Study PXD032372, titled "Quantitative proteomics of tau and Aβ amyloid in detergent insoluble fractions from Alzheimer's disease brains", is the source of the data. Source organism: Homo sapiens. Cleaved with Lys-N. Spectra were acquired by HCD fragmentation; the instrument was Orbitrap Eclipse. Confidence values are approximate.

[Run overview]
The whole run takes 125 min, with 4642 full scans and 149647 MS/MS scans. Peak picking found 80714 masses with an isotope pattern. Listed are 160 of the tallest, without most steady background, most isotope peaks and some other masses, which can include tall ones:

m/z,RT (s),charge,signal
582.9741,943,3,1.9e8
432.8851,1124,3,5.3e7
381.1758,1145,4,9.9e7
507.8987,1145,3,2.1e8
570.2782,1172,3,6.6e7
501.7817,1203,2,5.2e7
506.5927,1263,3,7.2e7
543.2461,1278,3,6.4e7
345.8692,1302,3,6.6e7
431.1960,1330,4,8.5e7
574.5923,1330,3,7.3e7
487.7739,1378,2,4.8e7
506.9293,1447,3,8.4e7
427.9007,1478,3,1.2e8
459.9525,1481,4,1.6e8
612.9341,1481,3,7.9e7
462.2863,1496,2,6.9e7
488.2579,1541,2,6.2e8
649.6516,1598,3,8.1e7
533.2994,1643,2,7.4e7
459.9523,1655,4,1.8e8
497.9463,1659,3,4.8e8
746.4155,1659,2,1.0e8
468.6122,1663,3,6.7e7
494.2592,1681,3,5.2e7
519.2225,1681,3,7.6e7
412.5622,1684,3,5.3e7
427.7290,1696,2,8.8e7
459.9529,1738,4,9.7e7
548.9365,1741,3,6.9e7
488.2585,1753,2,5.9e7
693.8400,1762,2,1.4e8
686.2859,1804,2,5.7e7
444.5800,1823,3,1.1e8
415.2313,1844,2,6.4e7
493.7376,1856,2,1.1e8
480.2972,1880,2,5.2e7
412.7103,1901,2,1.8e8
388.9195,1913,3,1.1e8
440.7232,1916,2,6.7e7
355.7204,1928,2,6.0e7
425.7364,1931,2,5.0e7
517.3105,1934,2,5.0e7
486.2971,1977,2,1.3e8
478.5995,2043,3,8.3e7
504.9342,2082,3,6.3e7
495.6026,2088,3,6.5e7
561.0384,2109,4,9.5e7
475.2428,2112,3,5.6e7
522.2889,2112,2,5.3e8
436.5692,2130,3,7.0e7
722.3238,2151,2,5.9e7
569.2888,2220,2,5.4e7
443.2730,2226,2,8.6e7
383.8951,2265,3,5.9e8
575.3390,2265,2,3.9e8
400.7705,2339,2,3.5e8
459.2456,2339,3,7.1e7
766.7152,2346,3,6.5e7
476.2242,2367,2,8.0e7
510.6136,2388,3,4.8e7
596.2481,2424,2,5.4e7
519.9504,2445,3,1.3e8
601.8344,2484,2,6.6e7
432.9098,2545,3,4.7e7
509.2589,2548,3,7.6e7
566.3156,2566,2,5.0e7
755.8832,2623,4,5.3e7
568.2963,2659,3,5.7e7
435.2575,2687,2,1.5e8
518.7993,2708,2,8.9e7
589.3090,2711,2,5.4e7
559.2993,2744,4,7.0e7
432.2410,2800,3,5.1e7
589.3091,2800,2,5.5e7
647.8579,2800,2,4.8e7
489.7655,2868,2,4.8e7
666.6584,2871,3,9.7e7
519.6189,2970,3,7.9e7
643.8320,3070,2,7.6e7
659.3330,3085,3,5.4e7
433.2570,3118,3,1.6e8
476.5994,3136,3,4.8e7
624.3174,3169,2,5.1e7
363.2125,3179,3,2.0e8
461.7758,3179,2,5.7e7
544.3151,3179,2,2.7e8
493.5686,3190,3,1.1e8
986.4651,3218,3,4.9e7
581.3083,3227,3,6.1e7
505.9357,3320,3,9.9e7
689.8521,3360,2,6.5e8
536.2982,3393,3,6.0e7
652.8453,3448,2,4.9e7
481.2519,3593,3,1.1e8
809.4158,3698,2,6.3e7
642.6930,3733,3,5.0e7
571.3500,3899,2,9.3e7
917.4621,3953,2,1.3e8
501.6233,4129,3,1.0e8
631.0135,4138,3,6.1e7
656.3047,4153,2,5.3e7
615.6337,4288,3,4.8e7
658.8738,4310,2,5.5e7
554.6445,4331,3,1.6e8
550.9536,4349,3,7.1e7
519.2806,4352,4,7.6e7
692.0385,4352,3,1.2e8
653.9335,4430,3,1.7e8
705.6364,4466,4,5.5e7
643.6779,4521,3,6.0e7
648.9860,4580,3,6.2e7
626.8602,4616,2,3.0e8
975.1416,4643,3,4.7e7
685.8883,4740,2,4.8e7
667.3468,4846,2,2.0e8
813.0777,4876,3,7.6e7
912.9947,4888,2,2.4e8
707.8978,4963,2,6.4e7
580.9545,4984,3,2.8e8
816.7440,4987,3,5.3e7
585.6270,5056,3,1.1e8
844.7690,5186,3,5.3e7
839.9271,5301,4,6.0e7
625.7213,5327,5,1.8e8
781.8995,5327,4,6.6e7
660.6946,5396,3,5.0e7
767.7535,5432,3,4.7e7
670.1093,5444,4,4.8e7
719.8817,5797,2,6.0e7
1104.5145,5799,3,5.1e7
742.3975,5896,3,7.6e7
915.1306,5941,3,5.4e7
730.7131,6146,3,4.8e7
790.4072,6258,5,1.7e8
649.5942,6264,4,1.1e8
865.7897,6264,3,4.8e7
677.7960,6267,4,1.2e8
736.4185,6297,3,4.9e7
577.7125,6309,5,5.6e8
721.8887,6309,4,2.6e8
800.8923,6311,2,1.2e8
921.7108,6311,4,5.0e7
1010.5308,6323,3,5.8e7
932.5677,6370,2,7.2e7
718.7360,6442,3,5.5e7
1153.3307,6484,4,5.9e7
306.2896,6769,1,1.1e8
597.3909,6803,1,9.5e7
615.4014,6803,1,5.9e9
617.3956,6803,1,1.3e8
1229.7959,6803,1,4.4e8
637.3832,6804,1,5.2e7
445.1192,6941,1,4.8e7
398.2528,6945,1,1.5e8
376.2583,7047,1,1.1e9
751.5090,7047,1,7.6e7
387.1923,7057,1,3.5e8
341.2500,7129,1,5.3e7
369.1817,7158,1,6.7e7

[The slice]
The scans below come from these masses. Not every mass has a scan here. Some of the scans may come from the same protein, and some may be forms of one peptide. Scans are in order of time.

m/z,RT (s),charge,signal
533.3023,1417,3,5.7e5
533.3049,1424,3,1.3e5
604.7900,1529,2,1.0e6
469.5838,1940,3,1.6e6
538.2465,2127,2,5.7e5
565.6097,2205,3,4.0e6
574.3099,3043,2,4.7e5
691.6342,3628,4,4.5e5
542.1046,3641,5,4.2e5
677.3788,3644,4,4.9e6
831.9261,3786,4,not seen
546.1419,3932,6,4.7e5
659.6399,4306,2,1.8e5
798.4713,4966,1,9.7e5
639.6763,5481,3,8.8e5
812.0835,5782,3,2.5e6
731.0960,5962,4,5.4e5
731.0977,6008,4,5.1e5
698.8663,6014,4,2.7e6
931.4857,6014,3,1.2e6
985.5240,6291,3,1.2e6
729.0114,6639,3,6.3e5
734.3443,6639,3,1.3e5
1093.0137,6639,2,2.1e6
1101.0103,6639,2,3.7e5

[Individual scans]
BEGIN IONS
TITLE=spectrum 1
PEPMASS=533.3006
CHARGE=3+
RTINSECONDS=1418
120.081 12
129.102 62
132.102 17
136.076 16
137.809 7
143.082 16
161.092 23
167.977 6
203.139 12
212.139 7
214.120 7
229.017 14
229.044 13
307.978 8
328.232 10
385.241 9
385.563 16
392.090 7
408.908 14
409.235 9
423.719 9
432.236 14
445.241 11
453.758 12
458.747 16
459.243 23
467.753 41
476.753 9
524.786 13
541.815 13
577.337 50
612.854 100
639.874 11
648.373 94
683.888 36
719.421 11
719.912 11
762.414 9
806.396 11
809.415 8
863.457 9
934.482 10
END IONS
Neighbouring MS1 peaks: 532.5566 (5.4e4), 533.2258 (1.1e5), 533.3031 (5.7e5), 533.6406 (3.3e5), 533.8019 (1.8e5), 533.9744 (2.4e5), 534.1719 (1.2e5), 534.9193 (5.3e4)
Possible peptides: {"KKAPGTKGTAAAAAAAAAA": "highly likely, 90%"}
What each peak is: 161.092 y2; 445.241 y6; 129.102 b2(2+); 328.232 b3; 541.815 b12(2+); 577.337 b13(2+); 612.854 b14(2+); 648.373 b15(2+); 683.888 b16(2+); 719.421 b17(2+); 143.082 y2-18; 214.120 y3-18; 639.874 b15-17(2+)

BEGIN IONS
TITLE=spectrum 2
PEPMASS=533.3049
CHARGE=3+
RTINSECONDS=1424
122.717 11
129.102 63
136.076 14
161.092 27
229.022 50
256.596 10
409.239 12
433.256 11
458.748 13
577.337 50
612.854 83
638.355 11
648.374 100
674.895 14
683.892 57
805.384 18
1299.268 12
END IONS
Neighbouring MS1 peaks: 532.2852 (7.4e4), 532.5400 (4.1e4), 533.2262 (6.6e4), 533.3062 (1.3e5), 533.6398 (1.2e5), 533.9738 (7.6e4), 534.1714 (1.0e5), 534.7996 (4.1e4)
The same precursor as scan 1 and at about the same time. The peaks in common include scan 1's b2(2+), b13(2+), b14(2+), b15(2+), b16(2+) and y2.
Possible peptides: {"KKAPGTKGTAAAAAAAAAA": "highly likely, 90%"}
What each peak is: 161.092 y2; 129.102 b2(2+); 577.337 b13(2+); 612.854 b14(2+); 648.374 b15(2+); 683.892 b16(2+)

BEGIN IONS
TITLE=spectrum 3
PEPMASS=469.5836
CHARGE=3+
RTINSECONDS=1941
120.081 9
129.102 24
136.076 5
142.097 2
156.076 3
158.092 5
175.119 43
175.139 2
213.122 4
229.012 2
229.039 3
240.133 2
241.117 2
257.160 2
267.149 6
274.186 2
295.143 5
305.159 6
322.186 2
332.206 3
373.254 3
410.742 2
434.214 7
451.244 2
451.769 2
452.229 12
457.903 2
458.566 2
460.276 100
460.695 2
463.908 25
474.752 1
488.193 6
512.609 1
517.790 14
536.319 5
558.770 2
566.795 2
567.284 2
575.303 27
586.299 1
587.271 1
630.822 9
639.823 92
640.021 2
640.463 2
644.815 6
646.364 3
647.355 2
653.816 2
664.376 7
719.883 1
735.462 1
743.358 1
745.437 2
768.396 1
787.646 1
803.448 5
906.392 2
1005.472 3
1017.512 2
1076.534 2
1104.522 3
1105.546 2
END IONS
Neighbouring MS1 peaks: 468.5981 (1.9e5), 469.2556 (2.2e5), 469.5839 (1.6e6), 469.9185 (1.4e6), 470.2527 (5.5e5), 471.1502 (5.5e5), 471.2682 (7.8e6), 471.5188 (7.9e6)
Possible peptides: {"KEDDVRQYVVR": "almost certain, 99%"}
What each peak is: 175.119 y1; 274.186 y2; 373.254 y3; 536.319 y4; 664.376 y5; 410.742 y6(2+); 460.276 y7(2+); 517.790 y8(2+); 575.303 y9(2+); 639.823 y10(2+); 488.193 b4; 587.271 b5; 743.358 b6; 567.284 b9(2+); 158.092 y1-17; 257.160 y2-17; 647.355 y5-17; 803.448 y6-17; 451.769 y7-17(2+); 566.795 y9-17(2+); 630.822 y10-18(2+); 240.133 b2-18; 241.117 b2-17; 558.770 b9-17(2+); 463.908 prec-17(3+); 136.076 Y immonium

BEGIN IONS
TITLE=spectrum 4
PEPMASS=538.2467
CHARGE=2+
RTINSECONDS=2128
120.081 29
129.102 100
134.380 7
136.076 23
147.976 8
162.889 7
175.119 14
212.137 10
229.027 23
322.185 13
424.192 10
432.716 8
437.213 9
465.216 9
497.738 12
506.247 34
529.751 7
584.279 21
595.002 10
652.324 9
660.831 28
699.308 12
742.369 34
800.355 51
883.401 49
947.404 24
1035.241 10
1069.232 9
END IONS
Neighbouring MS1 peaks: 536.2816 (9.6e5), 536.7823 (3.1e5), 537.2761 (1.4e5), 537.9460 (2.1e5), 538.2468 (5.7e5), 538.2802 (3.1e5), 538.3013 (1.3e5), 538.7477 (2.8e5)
Possible peptides: {"KM(+15.99)TDFDRF": "almost certain, 99%"}
What each peak is: 322.185 y2; 437.213 y3; 584.279 y4; 699.308 y5; 800.355 y6; 212.137 b2-64; 506.247 prec-64(2+); 120.081 F immonium

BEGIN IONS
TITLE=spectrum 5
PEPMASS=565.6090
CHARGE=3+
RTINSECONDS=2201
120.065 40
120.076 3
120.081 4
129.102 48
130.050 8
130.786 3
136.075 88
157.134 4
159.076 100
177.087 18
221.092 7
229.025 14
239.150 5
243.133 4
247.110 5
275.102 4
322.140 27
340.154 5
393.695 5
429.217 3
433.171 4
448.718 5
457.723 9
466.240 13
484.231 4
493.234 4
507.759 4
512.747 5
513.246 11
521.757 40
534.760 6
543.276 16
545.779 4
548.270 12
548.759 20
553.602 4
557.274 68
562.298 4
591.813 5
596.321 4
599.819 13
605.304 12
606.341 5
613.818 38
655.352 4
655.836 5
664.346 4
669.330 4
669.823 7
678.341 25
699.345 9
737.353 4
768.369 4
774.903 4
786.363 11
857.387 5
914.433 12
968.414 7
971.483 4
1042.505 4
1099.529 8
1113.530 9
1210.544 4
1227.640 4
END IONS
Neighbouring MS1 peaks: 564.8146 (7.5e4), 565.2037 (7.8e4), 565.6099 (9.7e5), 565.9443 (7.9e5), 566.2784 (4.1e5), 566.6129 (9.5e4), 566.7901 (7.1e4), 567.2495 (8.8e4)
Possible peptides: {"KQGTFHSQQALEYGT": "almost certain, 99%"}
What each peak is: 120.065 y1; 177.087 y2; 340.154 y3; 562.298 b5; 699.345 b6; 393.695 b7(2+); 914.433 b8; 457.723 b8(2+); 1042.505 b9; 521.757 b9(2+); 1113.530 b10; 557.274 b10(2+); 613.818 b11(2+); 678.341 b12(2+); 159.076 y2-18; 322.140 y3-18; 239.150 b2-18; 120.081 b2-18(2+); 768.369 b7-18; 448.718 b8-18(2+); 512.747 b9-18(2+); 513.246 b9-17(2+); 548.270 b10-18(2+); 548.759 b10-17(2+); 605.304 b11-17(2+); 669.330 b12-18(2+); 669.823 b12-17(2+); 221.092 internal YG; 243.133 internal LE; 136.075 Y immonium

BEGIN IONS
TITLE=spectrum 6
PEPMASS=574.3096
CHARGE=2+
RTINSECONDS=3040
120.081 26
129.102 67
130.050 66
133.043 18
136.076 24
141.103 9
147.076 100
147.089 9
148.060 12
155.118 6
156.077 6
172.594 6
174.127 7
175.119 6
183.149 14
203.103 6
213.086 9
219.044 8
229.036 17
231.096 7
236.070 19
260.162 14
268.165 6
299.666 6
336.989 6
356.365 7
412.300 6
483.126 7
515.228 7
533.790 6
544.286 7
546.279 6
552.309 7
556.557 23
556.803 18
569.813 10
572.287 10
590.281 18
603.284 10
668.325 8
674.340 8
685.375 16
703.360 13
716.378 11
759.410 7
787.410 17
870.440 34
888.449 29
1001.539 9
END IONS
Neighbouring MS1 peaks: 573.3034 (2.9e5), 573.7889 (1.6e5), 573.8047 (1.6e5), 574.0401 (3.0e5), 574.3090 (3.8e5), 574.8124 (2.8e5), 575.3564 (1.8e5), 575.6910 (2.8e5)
Possible peptides: {"KNIC(+57.02)SLATIQ": "almost certain, 99%"}
What each peak is: 147.076 y1; 260.162 y2; 603.284 b5; 716.378 b6; 787.410 b7; 888.449 b8; 1001.539 b9; 130.050 y1-17; 870.440 b8-18; 759.410 a7; 133.043 C(cam) immonium

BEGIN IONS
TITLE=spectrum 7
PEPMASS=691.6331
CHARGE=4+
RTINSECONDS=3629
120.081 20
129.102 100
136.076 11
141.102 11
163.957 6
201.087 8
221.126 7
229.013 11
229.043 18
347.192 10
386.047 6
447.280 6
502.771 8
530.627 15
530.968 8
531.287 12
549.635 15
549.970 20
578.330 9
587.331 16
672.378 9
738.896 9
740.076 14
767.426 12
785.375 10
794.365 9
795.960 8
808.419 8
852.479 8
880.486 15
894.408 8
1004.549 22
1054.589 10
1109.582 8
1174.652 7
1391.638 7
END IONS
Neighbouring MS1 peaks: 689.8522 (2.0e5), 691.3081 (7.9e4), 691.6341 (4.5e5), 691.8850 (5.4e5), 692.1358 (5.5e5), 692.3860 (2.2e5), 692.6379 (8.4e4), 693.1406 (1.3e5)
Possible peptides: {"KLVGGTTPGKGGQTH(+57.02)LGLPVFNTVKEA": "less likely, 25%", "KLVGGTTPGK(+57.02)GGQTHLGLPVFNTVKEA": "less likely, 10%"}
What each peak is, taking the likeliest candidate: 347.192 y3; 808.419 y7; 1004.549 y9; 502.771 y9(2+); 1174.652 y11; 738.896 b15(2+); 530.627 b16(3+); 549.635 b17(3+); 880.486 b18(2+); 587.331 b18(3+); 201.087 y2-18; 120.081 F immonium; 549.970 b17(3+) isotope

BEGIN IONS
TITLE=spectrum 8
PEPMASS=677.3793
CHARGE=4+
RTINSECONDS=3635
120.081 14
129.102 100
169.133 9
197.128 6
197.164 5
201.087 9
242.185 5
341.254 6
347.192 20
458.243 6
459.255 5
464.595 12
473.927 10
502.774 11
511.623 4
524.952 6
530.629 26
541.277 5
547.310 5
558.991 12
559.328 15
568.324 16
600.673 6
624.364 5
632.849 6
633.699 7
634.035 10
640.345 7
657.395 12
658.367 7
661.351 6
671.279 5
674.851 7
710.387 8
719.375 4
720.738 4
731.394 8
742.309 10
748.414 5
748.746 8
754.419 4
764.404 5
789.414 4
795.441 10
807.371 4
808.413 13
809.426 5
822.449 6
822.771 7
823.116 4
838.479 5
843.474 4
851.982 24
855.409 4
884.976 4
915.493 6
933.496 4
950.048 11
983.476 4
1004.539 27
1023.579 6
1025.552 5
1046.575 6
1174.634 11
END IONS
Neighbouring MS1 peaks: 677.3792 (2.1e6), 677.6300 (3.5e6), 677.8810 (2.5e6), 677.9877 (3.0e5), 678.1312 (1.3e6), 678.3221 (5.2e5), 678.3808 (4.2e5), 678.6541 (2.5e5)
Possible peptides: {"KLVGGTTPGKGGQTHLGLPVFNTVKEA": "almost certain, 99%"}
What each peak is: 347.192 y3; 547.310 y5; 661.351 y6; 808.413 y7; 1004.539 y9; 502.774 y9(2+); 1174.634 y11; 1025.552 y20(2+); 789.414 y24(3+); 822.449 y25(3+); 242.185 b2; 341.254 b3; 657.395 b7; 710.387 b15(2+); 473.927 b15(3+); 511.623 b16(3+); 795.441 b17(2+); 530.629 b17(3+); 851.982 b18(2+); 568.324 b18(3+); 600.673 b19(3+); 950.048 b20(2+); 633.699 b20(3+); 1023.579 b21(2+); 720.738 b22(3+); 754.419 b23(3+); 201.087 y2-18; 632.849 b14-18(2+); 843.474 b18-17(2+); 169.133 internal PV-28; 197.128 internal PV; 458.243 internal PVFN; 120.081 F immonium; 634.035 b20(3+) isotope

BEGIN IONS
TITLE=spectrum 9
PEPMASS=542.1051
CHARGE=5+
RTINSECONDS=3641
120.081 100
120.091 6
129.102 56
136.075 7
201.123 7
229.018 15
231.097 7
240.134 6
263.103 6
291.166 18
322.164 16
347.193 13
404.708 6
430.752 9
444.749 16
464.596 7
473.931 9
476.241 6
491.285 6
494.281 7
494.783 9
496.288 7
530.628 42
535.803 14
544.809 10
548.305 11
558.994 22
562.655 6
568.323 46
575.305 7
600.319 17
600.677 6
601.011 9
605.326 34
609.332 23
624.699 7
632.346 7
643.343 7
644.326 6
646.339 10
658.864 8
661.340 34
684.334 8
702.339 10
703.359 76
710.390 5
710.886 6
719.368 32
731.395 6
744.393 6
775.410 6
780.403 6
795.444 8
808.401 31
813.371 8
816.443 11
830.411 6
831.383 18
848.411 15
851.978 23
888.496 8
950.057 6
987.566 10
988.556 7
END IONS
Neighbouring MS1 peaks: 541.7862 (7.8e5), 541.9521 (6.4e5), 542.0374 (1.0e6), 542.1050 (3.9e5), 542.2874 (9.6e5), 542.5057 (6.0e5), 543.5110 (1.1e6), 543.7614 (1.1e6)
The same neutral mass as scan 8, at another charge and at about the same time. Recurring here: scan 8's b17(2+), b17(3+), b18(2+), b18(3+), b19(3+), b20(2+), y3 and y6.
Possible peptides: {"KLVGGTTPGKGGQTHLGLPVFNTVKEA": "highly likely, 90%"}
What each peak is: 347.193 y3; 661.340 y6; 404.708 y7(2+); 710.390 b15(2+); 473.931 b15(3+); 795.444 b17(2+); 530.628 b17(3+); 851.978 b18(2+); 568.323 b18(3+); 600.677 b19(3+); 950.057 b20(2+); 643.343 y6-18; 644.326 y6-17; 120.081 F immonium; 601.011 b19(3+) isotope; 710.886 b15(2+) isotope
Another precursor seems to contribute: KQKGADFLVTEVENGGSLGSK, 4+, precursor 541.79. Ions: 291.166 y3; 491.285 y5; 548.305 y6; 605.326 y7; 719.368 y8; 775.410 b7; 848.411 y9; 888.496 b8; 987.566 b9

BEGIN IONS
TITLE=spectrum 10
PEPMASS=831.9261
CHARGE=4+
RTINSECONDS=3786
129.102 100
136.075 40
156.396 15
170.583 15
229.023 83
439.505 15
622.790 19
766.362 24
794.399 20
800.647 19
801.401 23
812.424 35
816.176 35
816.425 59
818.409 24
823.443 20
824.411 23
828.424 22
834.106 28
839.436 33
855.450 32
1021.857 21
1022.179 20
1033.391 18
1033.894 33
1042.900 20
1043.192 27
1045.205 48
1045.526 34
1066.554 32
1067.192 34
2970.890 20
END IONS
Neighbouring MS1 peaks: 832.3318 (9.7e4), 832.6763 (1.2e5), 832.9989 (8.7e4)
Possible peptides: not identified

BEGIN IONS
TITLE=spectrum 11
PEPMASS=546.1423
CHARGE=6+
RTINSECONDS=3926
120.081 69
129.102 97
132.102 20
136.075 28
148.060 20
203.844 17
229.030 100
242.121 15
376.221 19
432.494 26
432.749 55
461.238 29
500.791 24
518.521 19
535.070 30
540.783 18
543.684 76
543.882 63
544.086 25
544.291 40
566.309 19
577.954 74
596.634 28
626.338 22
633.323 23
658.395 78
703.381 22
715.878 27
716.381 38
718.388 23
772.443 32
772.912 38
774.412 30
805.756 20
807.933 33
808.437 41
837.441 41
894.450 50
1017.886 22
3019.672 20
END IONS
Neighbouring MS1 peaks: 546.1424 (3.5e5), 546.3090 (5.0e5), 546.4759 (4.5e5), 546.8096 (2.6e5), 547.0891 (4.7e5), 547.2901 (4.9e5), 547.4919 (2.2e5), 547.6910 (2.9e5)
Possible peptides: {"KPVVSFIAGLTAPPGRRMGHAGAIIAGGKGGAKE": "about even, 60%"}
What each peak is: 148.060 y1; 461.238 y5; 703.381 y8; 774.412 y9; 500.791 y11(2+); 658.395 b6; 120.081 F immonium

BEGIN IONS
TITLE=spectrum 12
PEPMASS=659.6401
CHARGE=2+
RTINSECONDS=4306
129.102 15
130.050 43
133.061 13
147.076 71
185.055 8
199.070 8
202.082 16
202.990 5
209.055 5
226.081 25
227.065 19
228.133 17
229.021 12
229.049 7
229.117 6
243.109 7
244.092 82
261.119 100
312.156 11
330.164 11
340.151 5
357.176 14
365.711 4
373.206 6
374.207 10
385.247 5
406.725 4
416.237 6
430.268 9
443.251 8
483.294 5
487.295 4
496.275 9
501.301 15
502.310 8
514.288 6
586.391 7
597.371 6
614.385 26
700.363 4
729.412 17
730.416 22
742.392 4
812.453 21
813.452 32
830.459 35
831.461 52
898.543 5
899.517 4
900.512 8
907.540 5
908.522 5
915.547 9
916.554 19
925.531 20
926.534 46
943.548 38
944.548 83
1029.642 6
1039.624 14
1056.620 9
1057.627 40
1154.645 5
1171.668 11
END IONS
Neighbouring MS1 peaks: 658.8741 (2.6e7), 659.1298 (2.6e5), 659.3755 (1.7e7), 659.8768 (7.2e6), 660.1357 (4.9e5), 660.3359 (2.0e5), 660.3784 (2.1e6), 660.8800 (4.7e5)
Possible peptides: no confident match
Several fragments fit a peptide of similar m/z: KTSIAIDTIINQ, 2+, precursor 658.87. Ions: 147.076 y1; 261.119 y2; 430.268 b4; 501.301 b5; 614.385 b6; 729.412 b7; 830.459 b8; 943.548 b9

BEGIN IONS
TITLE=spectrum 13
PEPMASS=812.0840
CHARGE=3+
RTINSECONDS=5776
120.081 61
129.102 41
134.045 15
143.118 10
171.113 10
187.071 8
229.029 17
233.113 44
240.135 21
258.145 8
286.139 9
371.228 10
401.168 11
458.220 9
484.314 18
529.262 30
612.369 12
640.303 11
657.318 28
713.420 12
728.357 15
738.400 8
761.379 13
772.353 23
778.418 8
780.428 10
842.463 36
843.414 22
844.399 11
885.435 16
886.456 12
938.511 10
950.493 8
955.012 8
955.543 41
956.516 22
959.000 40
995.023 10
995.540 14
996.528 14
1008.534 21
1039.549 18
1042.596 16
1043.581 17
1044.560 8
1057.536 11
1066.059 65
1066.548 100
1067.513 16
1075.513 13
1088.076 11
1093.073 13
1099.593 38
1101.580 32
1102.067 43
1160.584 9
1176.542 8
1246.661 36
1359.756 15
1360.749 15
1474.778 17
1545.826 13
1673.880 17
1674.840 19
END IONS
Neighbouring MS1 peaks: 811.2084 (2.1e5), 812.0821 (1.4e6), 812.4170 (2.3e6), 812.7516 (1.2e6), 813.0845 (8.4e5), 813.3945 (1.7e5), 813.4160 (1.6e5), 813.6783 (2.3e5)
Possible peptides: {"KELLQTELSGFLDAQKDVDAVD": "almost certain, 99%"}
What each peak is: 134.045 y1; 233.113 y2; 761.379 y7; 258.145 b2; 371.228 b3; 484.314 b4; 612.369 b5; 713.420 b6; 842.463 b7; 955.543 b8; 1042.596 b9; 1099.593 b10; 1246.661 b11; 1359.756 b12; 1474.778 b13; 1545.826 b14; 1673.880 b15; 959.000 b17(2+); 1008.534 b18(2+); 1066.059 b19(2+); 1101.580 b20(2+); 286.139 y3-18; 401.168 y4-18; 240.135 b2-18; 938.511 b8-17; 950.493 b17-17(2+); 1057.536 b19-17(2+); 1093.073 b20-17(2+); 143.118 internal AV-28; 171.113 internal AV; 187.071 internal DA; 120.081 F immonium; 1360.749 b12 isotope

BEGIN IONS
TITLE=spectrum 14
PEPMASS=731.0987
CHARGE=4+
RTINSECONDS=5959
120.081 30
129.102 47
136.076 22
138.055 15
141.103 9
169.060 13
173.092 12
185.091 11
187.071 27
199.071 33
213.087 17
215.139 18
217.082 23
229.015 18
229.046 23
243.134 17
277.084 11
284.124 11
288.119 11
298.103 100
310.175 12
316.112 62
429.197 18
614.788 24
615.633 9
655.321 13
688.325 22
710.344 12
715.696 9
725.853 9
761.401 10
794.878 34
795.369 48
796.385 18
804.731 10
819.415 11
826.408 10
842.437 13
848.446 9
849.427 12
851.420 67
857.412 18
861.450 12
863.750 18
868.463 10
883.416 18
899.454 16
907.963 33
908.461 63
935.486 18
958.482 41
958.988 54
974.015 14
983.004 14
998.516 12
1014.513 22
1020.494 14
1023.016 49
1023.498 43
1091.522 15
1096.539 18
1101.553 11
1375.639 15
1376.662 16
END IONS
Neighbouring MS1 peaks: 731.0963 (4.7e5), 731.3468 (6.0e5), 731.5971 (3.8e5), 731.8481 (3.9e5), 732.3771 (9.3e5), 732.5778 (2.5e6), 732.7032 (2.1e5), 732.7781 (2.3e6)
Possible peptides: {"(+42.01)-GSELETAM(+15.99)ETLINVFHAHSGKEGDKY": "almost certain, 99%"}
What each peak is: 310.175 y2; 796.385 y7; 883.416 y8; 1091.522 y10; 614.788 y11(2+); 1375.639 y12; 688.325 y12(2+); 794.878 y14(2+); 851.420 y15(2+); 907.963 y16(2+); 958.482 y17(2+); 1023.016 y18(2+); 1096.539 y19(2+); 187.071 b2; 316.112 b3; 429.197 b4; 899.454 y16-17(2+); 169.060 b2-18; 298.103 b3-18; 288.119 a3; 173.092 internal TA; 199.071 internal SE-18; 215.139 internal TL; 217.082 internal SE; 243.134 internal EL; 277.084 internal M(+15.99)E; 120.081 F immonium; 136.076 Y immonium; 908.461 y16(2+) isotope; 958.988 y17(2+) isotope

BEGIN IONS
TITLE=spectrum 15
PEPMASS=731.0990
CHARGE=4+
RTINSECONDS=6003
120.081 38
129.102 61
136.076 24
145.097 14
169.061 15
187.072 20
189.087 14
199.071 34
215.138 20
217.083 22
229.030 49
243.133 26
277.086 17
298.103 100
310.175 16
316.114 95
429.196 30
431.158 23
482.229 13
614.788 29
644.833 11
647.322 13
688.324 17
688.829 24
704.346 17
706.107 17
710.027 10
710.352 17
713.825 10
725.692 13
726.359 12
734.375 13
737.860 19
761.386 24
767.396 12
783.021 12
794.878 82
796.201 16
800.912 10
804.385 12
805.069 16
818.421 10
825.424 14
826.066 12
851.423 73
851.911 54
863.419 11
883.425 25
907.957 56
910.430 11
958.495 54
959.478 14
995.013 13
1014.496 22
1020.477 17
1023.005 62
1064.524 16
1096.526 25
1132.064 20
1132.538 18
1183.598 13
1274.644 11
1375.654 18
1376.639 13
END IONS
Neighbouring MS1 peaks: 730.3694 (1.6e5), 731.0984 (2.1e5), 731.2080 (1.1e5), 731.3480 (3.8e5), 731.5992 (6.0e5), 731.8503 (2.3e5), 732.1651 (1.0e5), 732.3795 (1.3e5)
Same precursor as scan 14. Recurring here: that scan's y12, y12(2+), y14(2+), y15(2+), y16(2+), y17(2+), y18(2+) and y19(2+).
Possible peptides: {"(+42.01)-GSELETAM(+15.99)ETLINVFHAHSGKEGDKY": "almost certain, 99%"}
What each peak is: 310.175 y2; 482.229 y4; 883.425 y8; 1020.477 y9; 614.788 y11(2+); 1375.654 y12; 688.324 y12(2+); 737.860 y13(2+); 794.878 y14(2+); 851.423 y15(2+); 907.957 y16(2+); 958.495 y17(2+); 1023.005 y18(2+); 1096.526 y19(2+); 1132.064 y20(2+); 187.072 b2; 316.114 b3; 429.196 b4; 1014.496 y18-17(2+); 1064.524 y19-64(2+); 169.061 b2-18; 298.103 b3-18; 189.087 internal SE-28; 199.071 internal SE-18; 215.138 internal TL; 217.083 internal SE; 243.133 internal EL; 277.086 internal M(+15.99)E; 120.081 F immonium; 136.076 Y immonium; 688.829 y12(2+) isotope

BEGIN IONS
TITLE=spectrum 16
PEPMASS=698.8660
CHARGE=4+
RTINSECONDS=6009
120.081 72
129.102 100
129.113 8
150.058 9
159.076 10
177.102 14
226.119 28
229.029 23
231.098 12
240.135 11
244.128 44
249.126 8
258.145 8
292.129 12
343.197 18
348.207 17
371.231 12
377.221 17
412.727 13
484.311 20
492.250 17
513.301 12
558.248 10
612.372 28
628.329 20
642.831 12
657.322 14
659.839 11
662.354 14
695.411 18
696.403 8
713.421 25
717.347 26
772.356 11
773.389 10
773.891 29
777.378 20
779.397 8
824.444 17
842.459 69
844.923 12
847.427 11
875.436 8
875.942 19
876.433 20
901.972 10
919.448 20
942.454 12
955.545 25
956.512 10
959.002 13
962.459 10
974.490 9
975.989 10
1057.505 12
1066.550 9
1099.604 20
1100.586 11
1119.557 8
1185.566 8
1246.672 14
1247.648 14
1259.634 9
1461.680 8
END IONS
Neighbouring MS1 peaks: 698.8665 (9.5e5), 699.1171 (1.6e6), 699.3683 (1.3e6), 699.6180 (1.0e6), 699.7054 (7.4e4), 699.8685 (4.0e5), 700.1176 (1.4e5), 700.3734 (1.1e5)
Against scan 13, the neutral mass is about 358.20 Da heavier. The peaks in common include scan 13's b4, b5, b6, b7, b8, b10, b11 and b17(2+). Moved by the same mass: scan 13's y1 to 492.250 (y4 here).
Possible peptides: {"KELLQTELSGFLDAQKDVDAVDKVM": "almost certain, 99%"}
What each peak is: 150.058 y1; 249.126 y2; 377.221 y3; 492.250 y4; 662.354 y6; 777.378 y7; 876.433 y8; 1119.557 y10; 1247.648 y11; 659.839 y12(2+); 717.347 y13(2+); 773.891 y14(2+); 847.427 y15(2+); 875.942 y16(2+); 919.448 y17(2+); 975.989 y18(2+); 258.145 b2; 371.231 b3; 484.311 b4; 612.372 b5; 713.421 b6; 842.459 b7; 955.545 b8; 1099.604 b10; 1246.672 b11; 959.002 b17(2+); 1259.634 y23-17(2+); 240.135 b2-18; 695.411 b6-18; 696.403 b6-17; 348.207 b6-18(2+); 824.444 b7-18; 412.727 b7-18(2+); 231.098 internal TE; 244.128 internal KD; 292.129 internal SGF; 343.197 internal LQT; 120.081 F immonium

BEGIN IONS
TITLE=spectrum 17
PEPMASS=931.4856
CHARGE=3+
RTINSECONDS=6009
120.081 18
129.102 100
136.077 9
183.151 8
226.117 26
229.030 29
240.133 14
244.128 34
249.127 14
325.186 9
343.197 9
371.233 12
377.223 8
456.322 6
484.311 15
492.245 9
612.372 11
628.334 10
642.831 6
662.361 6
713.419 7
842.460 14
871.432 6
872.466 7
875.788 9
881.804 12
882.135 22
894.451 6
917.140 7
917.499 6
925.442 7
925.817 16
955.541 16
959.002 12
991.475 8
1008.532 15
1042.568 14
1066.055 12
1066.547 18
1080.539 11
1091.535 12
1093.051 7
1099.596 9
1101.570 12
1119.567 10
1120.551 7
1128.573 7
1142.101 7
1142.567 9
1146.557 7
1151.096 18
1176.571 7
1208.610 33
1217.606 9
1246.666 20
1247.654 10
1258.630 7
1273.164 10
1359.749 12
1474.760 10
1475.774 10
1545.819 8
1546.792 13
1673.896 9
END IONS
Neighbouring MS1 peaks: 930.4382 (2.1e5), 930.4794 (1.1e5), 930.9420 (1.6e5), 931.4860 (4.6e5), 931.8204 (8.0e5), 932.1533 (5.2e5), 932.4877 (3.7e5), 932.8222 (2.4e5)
The same neutral mass as scan 16, in a different charge state and at about the same time. Shared peaks include that scan's b11, b17(2+), y2, y3, y4, y6, y10 and y11.
Possible peptides: {"KELLQTELSGFLDAQKDVDAVDKVM": "almost certain, 99%"}
What each peak is: 249.127 y2; 377.223 y3; 492.245 y4; 662.361 y6; 991.475 y9; 1119.567 y10; 1247.654 y11; 1546.792 y14; 371.233 b3; 484.311 b4; 612.372 b5; 713.419 b6; 842.460 b7; 955.541 b8; 1042.568 b9; 1099.596 b10; 1246.666 b11; 1359.749 b12; 1474.760 b13; 1545.819 b14; 1673.896 b15; 959.002 b17(2+); 1008.532 b18(2+); 1066.055 b19(2+); 1101.570 b20(2+); 1151.096 b21(2+); 1208.610 b22(2+); 1146.557 y21-17(2+); 240.133 b2-18; 1093.051 b20-17(2+); 1142.101 b21-18(2+); 1142.567 b21-17(2+); 925.817 prec-17(3+); 244.128 internal KD; 325.186 internal LQT-18; 343.197 internal LQT; 120.081 F immonium; 1475.774 b13 isotope

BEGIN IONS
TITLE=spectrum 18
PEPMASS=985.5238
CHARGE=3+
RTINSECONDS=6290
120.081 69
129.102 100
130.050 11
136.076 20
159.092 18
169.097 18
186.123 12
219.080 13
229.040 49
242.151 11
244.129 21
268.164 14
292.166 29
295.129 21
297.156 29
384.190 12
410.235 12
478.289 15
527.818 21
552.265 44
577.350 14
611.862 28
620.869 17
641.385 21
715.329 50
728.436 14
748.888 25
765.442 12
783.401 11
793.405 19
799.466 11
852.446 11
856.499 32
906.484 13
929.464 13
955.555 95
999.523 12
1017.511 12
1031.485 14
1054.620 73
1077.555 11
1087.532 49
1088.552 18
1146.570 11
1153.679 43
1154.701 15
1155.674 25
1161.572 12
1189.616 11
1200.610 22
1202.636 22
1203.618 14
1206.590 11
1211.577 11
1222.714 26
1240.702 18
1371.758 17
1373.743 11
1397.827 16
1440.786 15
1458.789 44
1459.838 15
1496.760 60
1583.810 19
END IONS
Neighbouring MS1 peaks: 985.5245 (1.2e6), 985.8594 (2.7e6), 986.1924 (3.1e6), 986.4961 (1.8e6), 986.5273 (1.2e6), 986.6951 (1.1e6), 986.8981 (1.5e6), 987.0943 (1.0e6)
Possible peptides: {"KISALQSAGVVVSMSPAQLGTTIYKEFE": "almost certain, 99%"}
What each peak is: 295.129 y2; 552.265 y4; 715.329 y5; 929.464 y7; 1087.532 y9; 1200.610 y10; 1496.760 y13; 748.888 y13(2+); 1583.810 y14; 728.436 b7; 799.466 b8; 856.499 b9; 955.555 b10; 478.289 b10(2+); 1054.620 b11; 527.818 b11(2+); 1153.679 b12; 577.350 b12(2+); 1240.702 b13; 620.869 b13(2+); 1371.758 b14; 1458.789 b15; 130.050 y1-18; 783.401 y14-18(2+); 1222.714 b13-18; 611.862 b13-18(2+); 1440.786 b15-18; 169.097 internal PA; 219.080 internal SM; 242.151 internal LQ; 292.166 internal YK; 297.156 internal PAQ; 384.190 internal SPAQ; 120.081 F immonium; 136.076 Y immonium

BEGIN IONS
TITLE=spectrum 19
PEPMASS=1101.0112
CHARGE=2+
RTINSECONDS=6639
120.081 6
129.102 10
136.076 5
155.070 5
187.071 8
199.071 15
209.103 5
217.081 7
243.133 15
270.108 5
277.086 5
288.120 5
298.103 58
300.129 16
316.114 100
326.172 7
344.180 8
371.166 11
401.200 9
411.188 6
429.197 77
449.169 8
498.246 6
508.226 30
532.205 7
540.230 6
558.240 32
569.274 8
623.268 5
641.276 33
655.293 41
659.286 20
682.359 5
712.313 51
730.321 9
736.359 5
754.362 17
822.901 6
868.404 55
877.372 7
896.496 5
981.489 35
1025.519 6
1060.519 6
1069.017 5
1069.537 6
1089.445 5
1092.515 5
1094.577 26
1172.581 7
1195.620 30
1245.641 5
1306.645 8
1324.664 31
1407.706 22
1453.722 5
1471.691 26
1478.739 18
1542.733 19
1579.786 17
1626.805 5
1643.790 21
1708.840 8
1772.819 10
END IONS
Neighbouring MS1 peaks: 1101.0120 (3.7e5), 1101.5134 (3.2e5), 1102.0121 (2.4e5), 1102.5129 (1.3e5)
Compared with scan 14, this peptide measures about 720.36 Da lighter. Recurring here: that scan's b2, b3 and b4. Moved by the same mass, divided by the ion's charge: that scan's y10 to 371.166 (y4 here), y12 to 655.293 (y6 here), y19(2+) to 736.359 (y13(2+) here).
Possible peptides: {"(+42.01)-GSELETAM(+15.99)ETLINVFHAHSG": "almost certain, 99%"}
What each peak is: 300.129 y3; 371.166 y4; 508.226 y5; 655.293 y6; 754.362 y7; 868.404 y8; 981.489 y9; 1094.577 y10; 1195.620 y11; 1324.664 y12; 1471.691 y13; 736.359 y13(2+); 1542.733 y14; 1643.790 y15; 1772.819 y16; 187.071 b2; 316.114 b3; 429.197 b4; 558.240 b5; 659.286 b6; 730.321 b7; 1306.645 y12-18; 1407.706 y13-64; 1478.739 y14-64; 1579.786 y15-64; 298.103 b3-18; 411.188 b4-18; 540.230 b5-18; 641.276 b6-18; 712.313 b7-18; 1089.445 b10-18; 288.120 a3; 401.200 a4; 1069.017 prec-64(2+); 199.071 internal SE-18; 209.103 internal HA; 217.081 internal SE; 243.133 internal EL; 277.086 internal M(+15.99)E; 326.172 internal LET-18; 344.180 internal LET; 449.169 internal ETAM(+15.99); 498.246 internal NVFH; 120.081 F immonium

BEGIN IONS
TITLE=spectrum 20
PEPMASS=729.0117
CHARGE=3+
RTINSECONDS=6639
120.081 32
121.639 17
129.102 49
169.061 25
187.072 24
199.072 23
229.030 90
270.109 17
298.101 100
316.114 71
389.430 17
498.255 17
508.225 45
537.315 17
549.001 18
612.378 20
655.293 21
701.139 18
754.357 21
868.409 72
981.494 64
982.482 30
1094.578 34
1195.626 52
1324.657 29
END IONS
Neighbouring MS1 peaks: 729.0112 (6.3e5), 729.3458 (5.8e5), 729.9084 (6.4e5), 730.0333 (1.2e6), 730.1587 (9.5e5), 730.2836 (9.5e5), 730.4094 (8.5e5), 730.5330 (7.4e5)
Relative to scan 19, the neutral mass is about 15.99 Da lighter. Shared peaks include that scan's y5, y6, y7, y8, y9, y10, y11 and y12.
Possible peptides: {"(+42.01)-GSELETAMETLINVFHAHSG": "almost certain, 99%"}
What each peak is: 508.225 y5; 655.293 y6; 754.357 y7; 868.409 y8; 981.494 y9; 1094.578 y10; 1195.626 y11; 1324.657 y12; 187.072 b2; 316.114 b3; 169.061 b2-18; 298.101 b3-18; 120.081 F immonium

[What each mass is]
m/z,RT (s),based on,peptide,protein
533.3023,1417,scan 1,KKAPGTKGTAAAAAAAAAA,RPL14
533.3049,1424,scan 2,KKAPGTKGTAAAAAAAAAA,RPL14
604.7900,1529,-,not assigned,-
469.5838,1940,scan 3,KEDDVRQYVVR,RPS6
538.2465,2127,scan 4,KM(+15.99)TDFDRF,RPL14
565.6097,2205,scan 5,KQGTFHSQQALEYGT,SUCLG1
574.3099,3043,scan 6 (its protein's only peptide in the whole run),KNIC(+57.02)SLATIQ,WIPI2 (rests on one peptide)
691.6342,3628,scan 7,KLVGGTTPGKGGQTH(+57.02)LGLPVFNTVKEA (only a guess),"SUCLG1, if the peptide is right"
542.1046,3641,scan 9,KLVGGTTPGKGGQTHLGLPVFNTVKEA,SUCLG1
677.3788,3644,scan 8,KLVGGTTPGKGGQTHLGLPVFNTVKEA,SUCLG1
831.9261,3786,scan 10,not assigned,-
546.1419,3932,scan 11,KPVVSFIAGLTAPPGRRMGHAGAIIAGGKGGAKE (uncertain),"SUCLG1, if the peptide is right"
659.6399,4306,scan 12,not assigned,-
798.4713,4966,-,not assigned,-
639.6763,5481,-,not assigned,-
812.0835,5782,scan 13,KELLQTELSGFLDAQKDVDAVD,S100A1
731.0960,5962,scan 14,(+42.01)-GSELETAM(+15.99)ETLINVFHAHSGKEGDKY,S100A1
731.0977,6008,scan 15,(+42.01)-GSELETAM(+15.99)ETLINVFHAHSGKEGDKY,S100A1
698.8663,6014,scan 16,KELLQTELSGFLDAQKDVDAVDKVM,S100A1
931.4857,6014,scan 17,KELLQTELSGFLDAQKDVDAVDKVM,S100A1
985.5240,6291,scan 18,KISALQSAGVVVSMSPAQLGTTIYKEFE,SUCLG1
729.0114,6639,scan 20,(+42.01)-GSELETAMETLINVFHAHSG,S100A1
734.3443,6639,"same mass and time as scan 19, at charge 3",(+42.01)-GSELETAM(+15.99)ETLINVFHAHSG,S100A1
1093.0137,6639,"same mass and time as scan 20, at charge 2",(+42.01)-GSELETAMETLINVFHAHSG,S100A1
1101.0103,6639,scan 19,(+42.01)-GSELETAM(+15.99)ETLINVFHAHSG,S100A1

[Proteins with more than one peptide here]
- Scans 1, 2 and 4: 2 peptides of Large ribosomal subunit protein eL14 (RPL14, P50914). These scans cover residues 103-110 and 141-159 of its 215 residues.
- Scans 5, 8, 9 and 18: 3 peptides of Succinate--CoA ligase [ADP/GDP-forming] subunit alpha, mitochondrial (SUCLG1, P53597). These scans cover residues 66-107 and 314-341 of its 346 residues. Scans 7 and 11 may belong here too.
- Scans 13, 14, 15, 16, 17, 19 and 20: 4 peptides of Protein S100-A1 (S100A1, P23297). These scans cover residues 2-27 and 35-59 of its 94 residues.